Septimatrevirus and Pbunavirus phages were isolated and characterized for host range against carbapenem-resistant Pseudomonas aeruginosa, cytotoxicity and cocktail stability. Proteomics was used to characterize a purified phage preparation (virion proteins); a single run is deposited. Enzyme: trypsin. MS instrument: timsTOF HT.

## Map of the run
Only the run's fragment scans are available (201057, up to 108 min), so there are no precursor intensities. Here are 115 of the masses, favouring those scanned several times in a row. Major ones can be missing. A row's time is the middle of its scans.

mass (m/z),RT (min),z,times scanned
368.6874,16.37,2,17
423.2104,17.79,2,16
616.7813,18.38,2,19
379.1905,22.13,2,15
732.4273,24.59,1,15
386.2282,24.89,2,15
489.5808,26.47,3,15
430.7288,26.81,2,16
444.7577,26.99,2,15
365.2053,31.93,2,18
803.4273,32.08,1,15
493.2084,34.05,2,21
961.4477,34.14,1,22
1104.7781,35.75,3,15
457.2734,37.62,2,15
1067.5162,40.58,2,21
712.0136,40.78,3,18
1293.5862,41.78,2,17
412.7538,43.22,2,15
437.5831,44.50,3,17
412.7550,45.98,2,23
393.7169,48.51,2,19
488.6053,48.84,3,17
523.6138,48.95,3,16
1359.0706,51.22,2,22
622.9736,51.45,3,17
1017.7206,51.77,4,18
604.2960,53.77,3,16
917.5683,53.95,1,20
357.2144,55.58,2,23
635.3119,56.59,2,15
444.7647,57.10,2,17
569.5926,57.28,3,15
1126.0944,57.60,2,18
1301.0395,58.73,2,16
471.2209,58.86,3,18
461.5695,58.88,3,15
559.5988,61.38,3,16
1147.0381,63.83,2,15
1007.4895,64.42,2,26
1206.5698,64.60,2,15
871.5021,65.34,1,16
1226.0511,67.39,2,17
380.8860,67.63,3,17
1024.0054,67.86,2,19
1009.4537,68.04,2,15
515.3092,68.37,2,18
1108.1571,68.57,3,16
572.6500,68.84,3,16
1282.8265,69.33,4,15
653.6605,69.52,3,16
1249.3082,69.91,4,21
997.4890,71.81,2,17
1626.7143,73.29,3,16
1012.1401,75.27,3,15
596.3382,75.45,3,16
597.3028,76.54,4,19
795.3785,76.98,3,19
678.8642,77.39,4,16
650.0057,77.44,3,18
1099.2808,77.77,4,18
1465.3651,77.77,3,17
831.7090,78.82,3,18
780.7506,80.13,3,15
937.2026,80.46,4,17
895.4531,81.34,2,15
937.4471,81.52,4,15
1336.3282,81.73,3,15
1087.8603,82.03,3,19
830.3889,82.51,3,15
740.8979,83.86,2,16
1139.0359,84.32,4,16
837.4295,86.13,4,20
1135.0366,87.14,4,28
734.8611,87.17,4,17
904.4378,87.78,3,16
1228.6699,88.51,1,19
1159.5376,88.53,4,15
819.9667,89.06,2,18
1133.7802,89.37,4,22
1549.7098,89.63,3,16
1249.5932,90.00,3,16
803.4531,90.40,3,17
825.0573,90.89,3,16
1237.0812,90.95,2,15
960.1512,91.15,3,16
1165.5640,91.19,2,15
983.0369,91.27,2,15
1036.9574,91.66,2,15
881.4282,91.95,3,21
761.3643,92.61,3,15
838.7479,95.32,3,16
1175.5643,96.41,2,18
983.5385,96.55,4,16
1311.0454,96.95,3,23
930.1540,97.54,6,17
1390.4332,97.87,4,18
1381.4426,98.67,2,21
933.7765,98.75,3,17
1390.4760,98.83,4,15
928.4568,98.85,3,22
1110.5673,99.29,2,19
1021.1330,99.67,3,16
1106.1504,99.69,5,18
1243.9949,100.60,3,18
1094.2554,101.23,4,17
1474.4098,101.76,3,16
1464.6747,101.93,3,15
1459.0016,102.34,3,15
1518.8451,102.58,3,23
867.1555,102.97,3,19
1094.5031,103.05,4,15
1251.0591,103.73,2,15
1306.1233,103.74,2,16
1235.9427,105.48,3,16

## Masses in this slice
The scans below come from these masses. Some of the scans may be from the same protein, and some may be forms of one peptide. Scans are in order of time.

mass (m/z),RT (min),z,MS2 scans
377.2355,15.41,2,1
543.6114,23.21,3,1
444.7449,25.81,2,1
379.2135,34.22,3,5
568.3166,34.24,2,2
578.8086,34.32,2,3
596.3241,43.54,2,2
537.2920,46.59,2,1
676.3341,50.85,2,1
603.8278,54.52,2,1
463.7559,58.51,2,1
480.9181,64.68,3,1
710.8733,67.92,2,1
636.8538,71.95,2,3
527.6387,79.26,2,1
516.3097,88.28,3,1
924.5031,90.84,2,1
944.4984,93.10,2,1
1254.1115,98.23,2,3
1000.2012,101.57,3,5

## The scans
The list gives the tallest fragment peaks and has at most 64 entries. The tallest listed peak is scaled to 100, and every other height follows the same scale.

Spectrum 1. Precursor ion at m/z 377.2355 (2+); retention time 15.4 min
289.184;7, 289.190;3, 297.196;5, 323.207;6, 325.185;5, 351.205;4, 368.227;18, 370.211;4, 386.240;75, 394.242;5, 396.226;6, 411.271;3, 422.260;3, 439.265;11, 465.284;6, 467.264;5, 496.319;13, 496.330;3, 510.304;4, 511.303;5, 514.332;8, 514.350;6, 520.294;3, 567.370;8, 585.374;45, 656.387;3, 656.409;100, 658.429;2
ID: PAAKPAAK
Certainty: secure
Annotation: y3 at 289.184, b4-NH3 at 351.205, b4 at 368.227, y4 at 386.240, b5 at 465.284, y5 at 514.332, y6 at 585.374, y7 at 656.409

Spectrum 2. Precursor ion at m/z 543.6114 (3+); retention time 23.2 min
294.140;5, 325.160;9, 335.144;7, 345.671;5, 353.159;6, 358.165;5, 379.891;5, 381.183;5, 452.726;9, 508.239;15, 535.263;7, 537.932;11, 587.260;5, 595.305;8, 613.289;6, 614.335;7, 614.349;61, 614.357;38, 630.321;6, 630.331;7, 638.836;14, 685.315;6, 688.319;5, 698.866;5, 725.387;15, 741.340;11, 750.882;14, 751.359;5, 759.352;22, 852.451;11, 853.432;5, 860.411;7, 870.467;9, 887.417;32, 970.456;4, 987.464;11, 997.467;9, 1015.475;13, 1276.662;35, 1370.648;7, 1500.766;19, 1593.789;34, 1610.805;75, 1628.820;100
ID: GASHPHTAQQPQELK
Certainty: secure
Annotation: b6^2+ at 294.140, a4 at 325.160, b4-H2O at 335.144, b4 at 353.159, b10^2+ at 508.239, PHTAQ internal at 535.263, prec-NH3^3+ at 537.932, b6 at 587.260, y5 at 614.349, y11-NH3^2+ at 630.321, y11^2+ at 638.836, b13^2+ at 685.315, b7 at 688.319, y12-NH3^2+ at 698.866, y6-NH3 at 725.387, b8-H2O at 741.340, y13^2+ at 750.882, b8 at 759.352, y7-H2O at 852.451, y7-NH3 at 853.432, y7 at 870.467, b9 at 887.417, b10-H2O at 997.467, b10 at 1015.475, y11 at 1276.662, y13 at 1500.766, prec at 1628.820

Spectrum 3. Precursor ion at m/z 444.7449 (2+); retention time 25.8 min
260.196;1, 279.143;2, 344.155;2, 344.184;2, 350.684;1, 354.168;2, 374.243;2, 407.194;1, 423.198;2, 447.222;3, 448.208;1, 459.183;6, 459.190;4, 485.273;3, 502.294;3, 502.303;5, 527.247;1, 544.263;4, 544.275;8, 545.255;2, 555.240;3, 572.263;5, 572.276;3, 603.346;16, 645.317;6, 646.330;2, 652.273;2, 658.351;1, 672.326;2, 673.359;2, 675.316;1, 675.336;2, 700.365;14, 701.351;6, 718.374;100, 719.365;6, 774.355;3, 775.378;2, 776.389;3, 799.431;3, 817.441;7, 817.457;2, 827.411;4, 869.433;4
ID: AVDTQNIK
Certainty: secure
Annotation: y2 at 260.196, TQN internal at 344.155, y6-H2O^2+ at 350.684, y3 at 374.243, DTQN internal at 459.183, y4-NH3 at 485.273, y4 at 502.294, y5 at 603.346, y6-H2O at 700.365, y6-NH3 at 701.351, y6 at 718.374, y7-H2O at 799.431, y7 at 817.441

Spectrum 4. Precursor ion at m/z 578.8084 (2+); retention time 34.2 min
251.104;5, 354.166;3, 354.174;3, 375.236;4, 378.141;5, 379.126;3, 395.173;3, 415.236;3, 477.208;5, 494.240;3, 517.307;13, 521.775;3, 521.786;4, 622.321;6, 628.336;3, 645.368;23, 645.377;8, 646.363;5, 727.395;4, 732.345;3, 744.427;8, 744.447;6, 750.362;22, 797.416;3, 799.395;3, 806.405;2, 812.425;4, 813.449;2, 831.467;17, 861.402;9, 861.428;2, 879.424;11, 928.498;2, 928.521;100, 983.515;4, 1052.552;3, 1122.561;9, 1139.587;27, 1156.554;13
ID: NNPSVQAAVTR
Certainty: secure
Annotation: y3 at 375.236, b5-H2O at 494.240, y5 at 517.307, y10^2+ at 521.786, y6-NH3 at 628.336, y6 at 645.368, y8-H2O at 813.449, y8 at 831.467, y9 at 928.521

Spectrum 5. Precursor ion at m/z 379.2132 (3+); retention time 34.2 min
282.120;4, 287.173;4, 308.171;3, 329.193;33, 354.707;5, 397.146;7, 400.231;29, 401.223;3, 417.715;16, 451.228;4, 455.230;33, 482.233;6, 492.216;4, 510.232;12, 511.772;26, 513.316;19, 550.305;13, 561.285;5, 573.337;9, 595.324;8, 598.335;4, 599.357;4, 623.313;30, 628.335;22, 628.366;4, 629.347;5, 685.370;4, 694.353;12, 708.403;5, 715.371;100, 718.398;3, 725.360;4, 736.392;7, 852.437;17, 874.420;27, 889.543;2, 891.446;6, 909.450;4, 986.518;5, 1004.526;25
ID: IIGHSDIAPGR
Certainty: secure
Annotation: GHS internal at 282.120, IGH internal at 308.171, y3 at 329.193, GHSD internal at 397.146, y4 at 400.231, y8-H2O^2+ at 417.715, y9^2+ at 455.230, y10^2+ at 511.772, y5 at 513.316, b6 at 623.313, y6 at 628.335, a7 at 708.403, y7 at 715.371, b7 at 736.392, y8 at 852.437, y9-H2O at 891.446, y9 at 909.450, y10-H2O at 1004.526

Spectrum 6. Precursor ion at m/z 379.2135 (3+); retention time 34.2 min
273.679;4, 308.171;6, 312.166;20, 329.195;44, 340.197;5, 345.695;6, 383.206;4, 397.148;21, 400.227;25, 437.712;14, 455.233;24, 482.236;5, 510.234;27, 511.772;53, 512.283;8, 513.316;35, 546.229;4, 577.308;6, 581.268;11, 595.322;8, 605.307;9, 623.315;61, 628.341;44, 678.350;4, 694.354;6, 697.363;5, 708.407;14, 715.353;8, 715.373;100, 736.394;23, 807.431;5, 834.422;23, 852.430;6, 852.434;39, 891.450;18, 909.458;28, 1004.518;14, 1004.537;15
Same precursor as scan 5 and at about the same time. The peaks in common include scan 5's y4, y5, y6, y7, y8, y9, y9^2+ and y10^2+.
ID: IIGHSDIAPGR
Certainty: secure
Annotation: IGH internal at 308.171, b6^2+ at 312.166, y3 at 329.195, y4-NH3 at 383.206, GHSD internal at 397.148, y4 at 400.227, y9^2+ at 455.233, y10^2+ at 511.772, y5 at 513.316, a6 at 595.322, b6-H2O at 605.307, b6 at 623.315, y6 at 628.341, y7-H2O at 697.363, a7 at 708.407, y7 at 715.373, b7 at 736.394, b8 at 807.431, y8-H2O at 834.422, y8 at 852.430, y9-H2O at 891.450, y9 at 909.458, y10-H2O at 1004.518

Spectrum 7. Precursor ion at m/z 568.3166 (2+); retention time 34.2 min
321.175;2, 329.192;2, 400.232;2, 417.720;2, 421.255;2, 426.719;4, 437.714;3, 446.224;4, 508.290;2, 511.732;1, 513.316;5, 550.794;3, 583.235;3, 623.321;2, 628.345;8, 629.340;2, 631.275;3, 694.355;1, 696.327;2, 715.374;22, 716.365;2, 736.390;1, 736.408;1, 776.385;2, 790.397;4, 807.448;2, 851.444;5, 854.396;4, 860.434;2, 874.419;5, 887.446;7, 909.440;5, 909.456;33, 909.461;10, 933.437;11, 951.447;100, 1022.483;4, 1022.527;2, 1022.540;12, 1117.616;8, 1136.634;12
Same neutral mass as scan 6, at another charge and at about the same time. Shared peaks include scan 6's b7, b8, y3, y4, y5, y6, y7 and y9.
ID: IIGHSDIAPGR
Certainty: secure
Annotation: y3 at 329.192, y4 at 400.232, y8-H2O^2+ at 417.720, b4 at 421.255, y8^2+ at 426.719, y9-H2O^2+ at 446.224, b5 at 508.290, y5 at 513.316, b6 at 623.321, y6 at 628.345, y7 at 715.374, b7 at 736.390, b8 at 807.448, y9 at 909.456, y10 at 1022.540

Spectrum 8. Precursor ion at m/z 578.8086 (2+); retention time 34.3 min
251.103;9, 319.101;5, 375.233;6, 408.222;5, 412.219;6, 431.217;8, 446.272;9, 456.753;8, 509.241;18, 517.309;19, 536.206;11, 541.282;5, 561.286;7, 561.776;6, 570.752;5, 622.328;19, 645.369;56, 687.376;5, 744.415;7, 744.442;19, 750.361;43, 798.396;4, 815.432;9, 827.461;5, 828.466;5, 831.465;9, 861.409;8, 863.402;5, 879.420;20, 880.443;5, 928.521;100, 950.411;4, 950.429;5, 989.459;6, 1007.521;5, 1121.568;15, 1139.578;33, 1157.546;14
Same precursor as scan 4 and at about the same time. The peaks in common include that scan's y3, y5, y6, y8 and y9.
ID: NNPSVQAAVTR
Certainty: secure
Annotation: y3 at 375.233, PSVQ internal at 412.219, y4 at 446.272, y5 at 517.309, y6 at 645.369, y7 at 744.442, y8 at 831.465, y9 at 928.521

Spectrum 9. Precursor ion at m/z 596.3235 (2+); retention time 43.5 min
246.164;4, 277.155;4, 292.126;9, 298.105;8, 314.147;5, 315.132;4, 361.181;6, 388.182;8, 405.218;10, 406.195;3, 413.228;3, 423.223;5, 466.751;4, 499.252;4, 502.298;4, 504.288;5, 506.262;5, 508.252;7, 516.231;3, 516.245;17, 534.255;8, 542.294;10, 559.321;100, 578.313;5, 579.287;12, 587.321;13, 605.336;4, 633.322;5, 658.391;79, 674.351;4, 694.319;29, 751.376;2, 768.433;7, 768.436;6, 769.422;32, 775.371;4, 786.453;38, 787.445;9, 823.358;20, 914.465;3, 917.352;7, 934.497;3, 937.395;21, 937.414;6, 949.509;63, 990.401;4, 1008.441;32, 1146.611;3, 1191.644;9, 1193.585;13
ID: ELYQVGQQVK
Certainty: secure
Annotation: LY internal at 277.155, GQQ internal at 314.147, b3-H2O at 388.182, b3 at 406.195, y8-NH3^2+ at 466.751, y4 at 502.298, a4 at 506.262, b4-H2O at 516.245, b4 at 534.255, y5-NH3 at 542.294, y5 at 559.321, prec-H2O^2+ at 587.321, b5 at 633.322, y6 at 658.391, y7-NH3 at 769.422, y7 at 786.453, y8 at 949.509, prec at 1191.644

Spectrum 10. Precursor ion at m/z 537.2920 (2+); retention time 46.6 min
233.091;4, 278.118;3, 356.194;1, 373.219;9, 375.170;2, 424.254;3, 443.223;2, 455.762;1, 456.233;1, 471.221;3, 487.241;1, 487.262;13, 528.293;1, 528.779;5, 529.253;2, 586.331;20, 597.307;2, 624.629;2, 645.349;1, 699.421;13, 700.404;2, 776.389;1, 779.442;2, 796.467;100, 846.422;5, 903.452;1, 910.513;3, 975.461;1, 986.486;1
ID: YNPLVNPTR
Certainty: secure
Annotation: b2 at 278.118, y3-NH3 at 356.194, y3 at 373.219, b3 at 375.170, NPLV internal at 424.254, y8^2+ at 455.762, b4-NH3 at 471.221, y4 at 487.262, prec-H2O^2+ at 528.293, prec-NH3^2+ at 528.779, y5 at 586.331, y6 at 699.421, y7-NH3 at 779.442, y7 at 796.467, y8 at 910.513

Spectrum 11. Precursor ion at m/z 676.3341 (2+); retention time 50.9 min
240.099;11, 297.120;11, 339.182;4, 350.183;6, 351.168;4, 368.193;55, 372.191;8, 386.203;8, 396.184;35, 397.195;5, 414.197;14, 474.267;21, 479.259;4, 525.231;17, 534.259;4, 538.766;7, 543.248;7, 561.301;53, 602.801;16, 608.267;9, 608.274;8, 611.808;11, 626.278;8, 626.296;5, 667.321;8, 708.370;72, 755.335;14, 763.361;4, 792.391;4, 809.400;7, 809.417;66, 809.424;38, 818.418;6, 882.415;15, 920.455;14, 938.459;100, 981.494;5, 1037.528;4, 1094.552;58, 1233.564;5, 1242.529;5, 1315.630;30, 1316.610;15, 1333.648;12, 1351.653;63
ID: EQGVETFSGEIR
Certainty: secure
Annotation: b2-H2O at 240.099, b3-H2O at 297.120, a4 at 386.203, b4 at 414.197, y4 at 474.267, b5-H2O at 525.231, b5 at 543.248, y5 at 561.301, y11-H2O^2+ at 602.801, y11^2+ at 611.808, b6-H2O at 626.278, prec-H2O^2+ at 667.321, y6 at 708.370, y7-NH3 at 792.391, y7 at 809.417, y8-H2O at 920.455, y8 at 938.459, y9 at 1037.528, y10 at 1094.552, prec at 1351.653

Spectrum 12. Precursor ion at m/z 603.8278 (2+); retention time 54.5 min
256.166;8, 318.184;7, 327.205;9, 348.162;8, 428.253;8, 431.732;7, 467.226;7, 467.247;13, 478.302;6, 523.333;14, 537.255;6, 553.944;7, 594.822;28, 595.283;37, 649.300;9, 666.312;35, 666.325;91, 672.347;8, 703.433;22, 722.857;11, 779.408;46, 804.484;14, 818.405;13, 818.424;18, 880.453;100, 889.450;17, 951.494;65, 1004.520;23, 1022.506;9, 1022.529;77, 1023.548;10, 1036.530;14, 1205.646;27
ID: ALAATIAQYER
Certainty: secure
Annotation: b3 at 256.166, b4 at 327.205, b5 at 428.253, y7-H2O^2+ at 431.732, y3 at 467.226, y8-H2O^2+ at 467.247, b6-H2O at 523.333, prec-H2O^2+ at 594.822, y4 at 595.283, y5-NH3 at 649.300, y5 at 666.325, y6 at 779.408, y7 at 880.453, y8 at 951.494, y9-H2O at 1004.520, y9 at 1022.529

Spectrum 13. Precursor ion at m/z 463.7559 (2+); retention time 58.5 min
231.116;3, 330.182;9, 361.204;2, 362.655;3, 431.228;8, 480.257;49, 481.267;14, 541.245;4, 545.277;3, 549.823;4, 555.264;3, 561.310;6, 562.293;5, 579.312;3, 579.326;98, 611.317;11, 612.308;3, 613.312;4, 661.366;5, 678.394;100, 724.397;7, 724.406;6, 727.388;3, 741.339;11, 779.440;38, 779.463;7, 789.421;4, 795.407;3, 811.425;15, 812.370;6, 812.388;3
ID: FTVVGTFR
Certainty: probable
Annotation: b2-H2O at 231.116, b3-H2O at 330.182, y4 at 480.257, y5-H2O at 561.310, y5-NH3 at 562.293, y5 at 579.326, y6-NH3 at 661.366, y6 at 678.394, y7 at 779.440

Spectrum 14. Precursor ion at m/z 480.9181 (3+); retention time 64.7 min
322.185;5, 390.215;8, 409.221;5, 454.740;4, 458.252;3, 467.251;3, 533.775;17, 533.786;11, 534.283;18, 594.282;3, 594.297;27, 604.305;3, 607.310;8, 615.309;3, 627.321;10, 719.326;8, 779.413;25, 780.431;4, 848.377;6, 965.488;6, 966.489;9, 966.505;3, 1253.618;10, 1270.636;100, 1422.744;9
ID: GLGFTWK(cam)NASFR
Certainty: probable
Annotation: y2 at 322.185, y6^2+ at 390.215, y3 at 409.221, y8^2+ at 533.775, y5 at 594.297, y9^2+ at 607.310, y6 at 779.413, y7 at 965.488, y10-NH3 at 1253.618, y10 at 1270.636

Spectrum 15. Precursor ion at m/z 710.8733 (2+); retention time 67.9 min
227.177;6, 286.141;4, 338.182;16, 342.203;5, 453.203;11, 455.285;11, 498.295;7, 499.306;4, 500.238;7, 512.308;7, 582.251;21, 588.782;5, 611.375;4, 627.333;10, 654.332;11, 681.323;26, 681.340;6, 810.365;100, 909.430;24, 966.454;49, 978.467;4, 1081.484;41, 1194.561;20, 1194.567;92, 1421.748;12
ID: ILLDGVEVEDYR
Certainty: secure
Annotation: b2 at 227.177, LDG internal at 286.141, y2 at 338.182, LLD internal at 342.203, y3 at 453.203, b4 at 455.285, b5 at 512.308, y4 at 582.251, y10-H2O^2+ at 588.782, b6 at 611.375, y11^2+ at 654.332, y5 at 681.323, y6 at 810.365, y7 at 909.430, y8 at 966.454, y9 at 1081.484, y10 at 1194.561

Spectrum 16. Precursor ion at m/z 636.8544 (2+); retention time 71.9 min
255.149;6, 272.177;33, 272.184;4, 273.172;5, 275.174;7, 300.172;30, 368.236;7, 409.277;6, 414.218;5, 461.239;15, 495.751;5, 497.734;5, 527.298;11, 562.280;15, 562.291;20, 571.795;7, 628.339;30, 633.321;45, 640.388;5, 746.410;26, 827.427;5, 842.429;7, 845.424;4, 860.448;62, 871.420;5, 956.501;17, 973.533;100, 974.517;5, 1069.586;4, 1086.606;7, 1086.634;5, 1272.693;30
ID: WIINLATGEQK
Certainty: secure
Annotation: a2 at 272.177, y2 at 275.174, b2 at 300.172, y4 at 461.239, b4 at 527.298, y5 at 562.280, prec-NH3^2+ at 628.339, y6 at 633.321, b5 at 640.388, y7 at 746.410, y8-H2O at 842.429, y8 at 860.448, y9-NH3 at 956.501, y9 at 973.533, y10-NH3 at 1069.586, y10 at 1086.606, prec at 1272.693

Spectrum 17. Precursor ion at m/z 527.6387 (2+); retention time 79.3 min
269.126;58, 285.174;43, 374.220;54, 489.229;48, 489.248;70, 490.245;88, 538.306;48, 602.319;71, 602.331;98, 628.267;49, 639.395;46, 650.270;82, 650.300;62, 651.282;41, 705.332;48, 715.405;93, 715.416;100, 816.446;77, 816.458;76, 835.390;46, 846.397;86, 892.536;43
ID: no peptide assigned

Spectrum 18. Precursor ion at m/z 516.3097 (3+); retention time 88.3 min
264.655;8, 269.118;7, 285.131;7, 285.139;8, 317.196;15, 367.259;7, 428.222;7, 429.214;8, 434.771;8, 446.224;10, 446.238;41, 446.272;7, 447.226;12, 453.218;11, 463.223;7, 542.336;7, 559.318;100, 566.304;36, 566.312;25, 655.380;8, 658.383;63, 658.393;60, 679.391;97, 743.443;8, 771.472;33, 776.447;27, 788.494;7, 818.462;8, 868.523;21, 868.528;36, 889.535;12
ID: FHPALIPLVLEAAR
Certainty: secure
Annotation: b2 at 285.131, y3 at 317.196, y4-H2O at 428.222, y4-NH3 at 429.214, y8^2+ at 434.771, y4 at 446.238, b4 at 453.218, b10-H2O^2+ at 542.336, y5 at 559.318, b5 at 566.312, y6 at 658.393, b6 at 679.391, y7 at 771.472, b7 at 776.447, y8 at 868.523, b8 at 889.535

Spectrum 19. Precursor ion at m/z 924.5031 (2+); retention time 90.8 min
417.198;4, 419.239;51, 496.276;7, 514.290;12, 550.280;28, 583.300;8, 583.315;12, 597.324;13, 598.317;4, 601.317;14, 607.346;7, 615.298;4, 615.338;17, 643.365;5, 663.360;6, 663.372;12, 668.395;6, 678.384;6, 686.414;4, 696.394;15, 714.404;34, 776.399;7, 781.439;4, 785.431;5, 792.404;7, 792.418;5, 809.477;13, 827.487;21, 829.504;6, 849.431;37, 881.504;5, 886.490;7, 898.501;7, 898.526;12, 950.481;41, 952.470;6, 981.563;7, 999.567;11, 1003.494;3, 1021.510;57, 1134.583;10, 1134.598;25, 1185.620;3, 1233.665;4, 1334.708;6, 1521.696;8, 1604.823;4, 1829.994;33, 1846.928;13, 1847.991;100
ID: LLASETVLATGELMPFR
Certainty: secure
Annotation: SETV internal at 417.198, y3 at 419.239, b5-H2O at 496.276, b5 at 514.290, y4 at 550.280, b6-H2O at 597.324, b6 at 615.338, y5 at 663.360, b7-H2O at 696.394, b7 at 714.404, y6 at 792.404, b8-H2O at 809.477, b8 at 827.487, y7 at 849.431, b9 at 898.526, y8 at 950.481, b10-H2O at 981.563, b10 at 999.567, y9-H2O at 1003.494, y9 at 1021.510, y10 at 1134.598, b12 at 1185.620, y11 at 1233.665, y12 at 1334.708, y15-NH3 at 1604.823, prec at 1847.991

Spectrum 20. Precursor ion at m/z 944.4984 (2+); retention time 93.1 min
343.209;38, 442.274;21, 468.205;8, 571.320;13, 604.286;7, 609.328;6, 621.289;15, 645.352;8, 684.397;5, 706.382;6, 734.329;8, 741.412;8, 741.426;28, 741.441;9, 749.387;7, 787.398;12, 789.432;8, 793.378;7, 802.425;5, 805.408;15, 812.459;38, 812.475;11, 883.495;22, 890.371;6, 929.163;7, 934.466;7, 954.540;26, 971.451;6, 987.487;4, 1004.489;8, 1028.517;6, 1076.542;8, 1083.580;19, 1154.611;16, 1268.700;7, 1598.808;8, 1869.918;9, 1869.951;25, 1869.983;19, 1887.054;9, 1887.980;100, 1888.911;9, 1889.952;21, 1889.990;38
ID: SLSFGELAEAAAGLEVPAR
Certainty: secure
Annotation: y3 at 343.209, y4 at 442.274, y5 at 571.320, b6 at 621.289, y6 at 684.397, y7 at 741.426, b8-H2O at 787.398, b8 at 805.408, y8 at 812.459, y9 at 883.495, b9 at 934.466, y10 at 954.540, b10-H2O at 987.487, b11 at 1076.542, y11 at 1083.580, y12 at 1154.611, prec at 1887.980

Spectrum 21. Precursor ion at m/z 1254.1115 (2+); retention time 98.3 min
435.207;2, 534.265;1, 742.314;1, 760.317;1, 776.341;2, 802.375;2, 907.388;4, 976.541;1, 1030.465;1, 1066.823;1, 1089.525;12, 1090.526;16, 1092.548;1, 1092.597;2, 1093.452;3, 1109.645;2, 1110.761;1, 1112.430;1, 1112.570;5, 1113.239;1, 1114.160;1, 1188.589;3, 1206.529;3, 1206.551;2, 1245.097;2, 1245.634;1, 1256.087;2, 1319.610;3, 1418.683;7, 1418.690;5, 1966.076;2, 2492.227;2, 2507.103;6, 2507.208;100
ID: LAGMEEEFGEILVPTEEVVEMR
Certainty: probable
Annotation: y3 at 435.207, y4 at 534.265, b7-H2O at 742.314, b7 at 760.317, b8 at 907.388, y9 at 1089.525, y9 M+1 at 1090.526, b10 at 1093.452, y10 at 1188.589, b11 at 1206.529, prec-H2O^2+ at 1245.097, b12 at 1319.610, b13 at 1418.690, prec at 2507.208

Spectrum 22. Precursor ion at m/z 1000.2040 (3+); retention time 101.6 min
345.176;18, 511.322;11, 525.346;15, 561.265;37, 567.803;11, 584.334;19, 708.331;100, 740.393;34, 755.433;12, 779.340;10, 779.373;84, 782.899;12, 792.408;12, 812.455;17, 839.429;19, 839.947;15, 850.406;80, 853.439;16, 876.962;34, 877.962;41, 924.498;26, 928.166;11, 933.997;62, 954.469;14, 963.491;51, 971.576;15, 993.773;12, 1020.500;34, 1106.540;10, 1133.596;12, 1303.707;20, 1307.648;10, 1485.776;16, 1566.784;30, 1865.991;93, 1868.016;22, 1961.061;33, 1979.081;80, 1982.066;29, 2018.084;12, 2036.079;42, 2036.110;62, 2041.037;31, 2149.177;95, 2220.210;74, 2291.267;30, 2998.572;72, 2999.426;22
ID: ALADEALKGDPAEVTTLGLLGIAAFEEQR
Certainty: probable
Annotation: y4 at 561.265, b12-H2O^2+ at 567.803, y5 at 708.331, y6 at 779.373, b16-H2O^2+ at 782.899, b8 at 812.455, b17-H2O^2+ at 839.429, b17-NH3^2+ at 839.947, y7 at 850.406, b18^2+ at 876.962, b19-H2O^2+ at 924.498, y8 at 963.491, y9 at 1020.500, y10 at 1133.596, y12 at 1303.707, b19 at 1865.991, b20-H2O at 1961.061, b20 at 1979.081, b21-H2O at 2018.084, b21 at 2036.079, b22 at 2149.177, b23 at 2220.210, b24 at 2291.267, prec at 2998.572

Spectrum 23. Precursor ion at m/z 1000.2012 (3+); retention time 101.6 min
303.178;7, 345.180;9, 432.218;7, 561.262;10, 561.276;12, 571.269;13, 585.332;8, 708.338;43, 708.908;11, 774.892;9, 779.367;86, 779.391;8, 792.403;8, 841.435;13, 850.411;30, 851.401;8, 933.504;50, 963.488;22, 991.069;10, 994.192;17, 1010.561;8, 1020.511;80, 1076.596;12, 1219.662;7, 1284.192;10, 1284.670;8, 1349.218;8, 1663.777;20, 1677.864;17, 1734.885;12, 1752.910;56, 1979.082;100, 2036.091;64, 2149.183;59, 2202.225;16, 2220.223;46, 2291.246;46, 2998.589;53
Same precursor as scan 22 and at about the same time. The peaks in common include that scan's b23, b24, y4, y5, y6, y7, y8 and y9.
ID: ALADEALKGDPAEVTTLGLLGIAAFEEQR
Certainty: probable
Annotation: y2 at 303.178, y3 at 432.218, y4 at 561.262, b6 at 571.269, y5 at 708.338, y13^2+ at 708.908, y6 at 779.367, y7 at 850.411, b19^2+ at 933.504, y8 at 963.488, prec-H2O^3+ at 994.192, y9 at 1020.511, b25^2+ at 1219.662, b26^2+ at 1284.192, b17-H2O at 1677.864, b18-H2O at 1734.885, b18 at 1752.910, b20 at 1979.082, b21 at 2036.091, b22 at 2149.183, b23-H2O at 2202.225, b23 at 2220.223, b24 at 2291.246, prec at 2998.589

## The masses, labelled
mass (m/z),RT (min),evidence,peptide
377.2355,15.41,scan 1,PAAKPAAK
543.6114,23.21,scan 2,GASHPHTAQQPQELK
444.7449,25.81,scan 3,AVDTQNIK
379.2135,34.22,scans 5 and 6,IIGHSDIAPGR
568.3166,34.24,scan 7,IIGHSDIAPGR
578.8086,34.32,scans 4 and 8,NNPSVQAAVTR
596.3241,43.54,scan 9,ELYQVGQQVK
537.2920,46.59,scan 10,YNPLVNPTR
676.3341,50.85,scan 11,EQGVETFSGEIR
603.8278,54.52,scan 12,ALAATIAQYER
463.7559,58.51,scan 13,FTVVGTFR
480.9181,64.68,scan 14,GLGFTWK(cam)NASFR
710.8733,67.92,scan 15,ILLDGVEVEDYR
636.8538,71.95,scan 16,WIINLATGEQK
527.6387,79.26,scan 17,no label
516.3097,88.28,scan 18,FHPALIPLVLEAAR
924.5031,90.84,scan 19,LLASETVLATGELMPFR
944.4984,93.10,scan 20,SLSFGELAEAAAGLEVPAR
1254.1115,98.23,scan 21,LAGMEEEFGEILVPTEEVVEMR
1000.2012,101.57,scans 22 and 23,ALADEALKGDPAEVTTLGLLGIAAFEEQR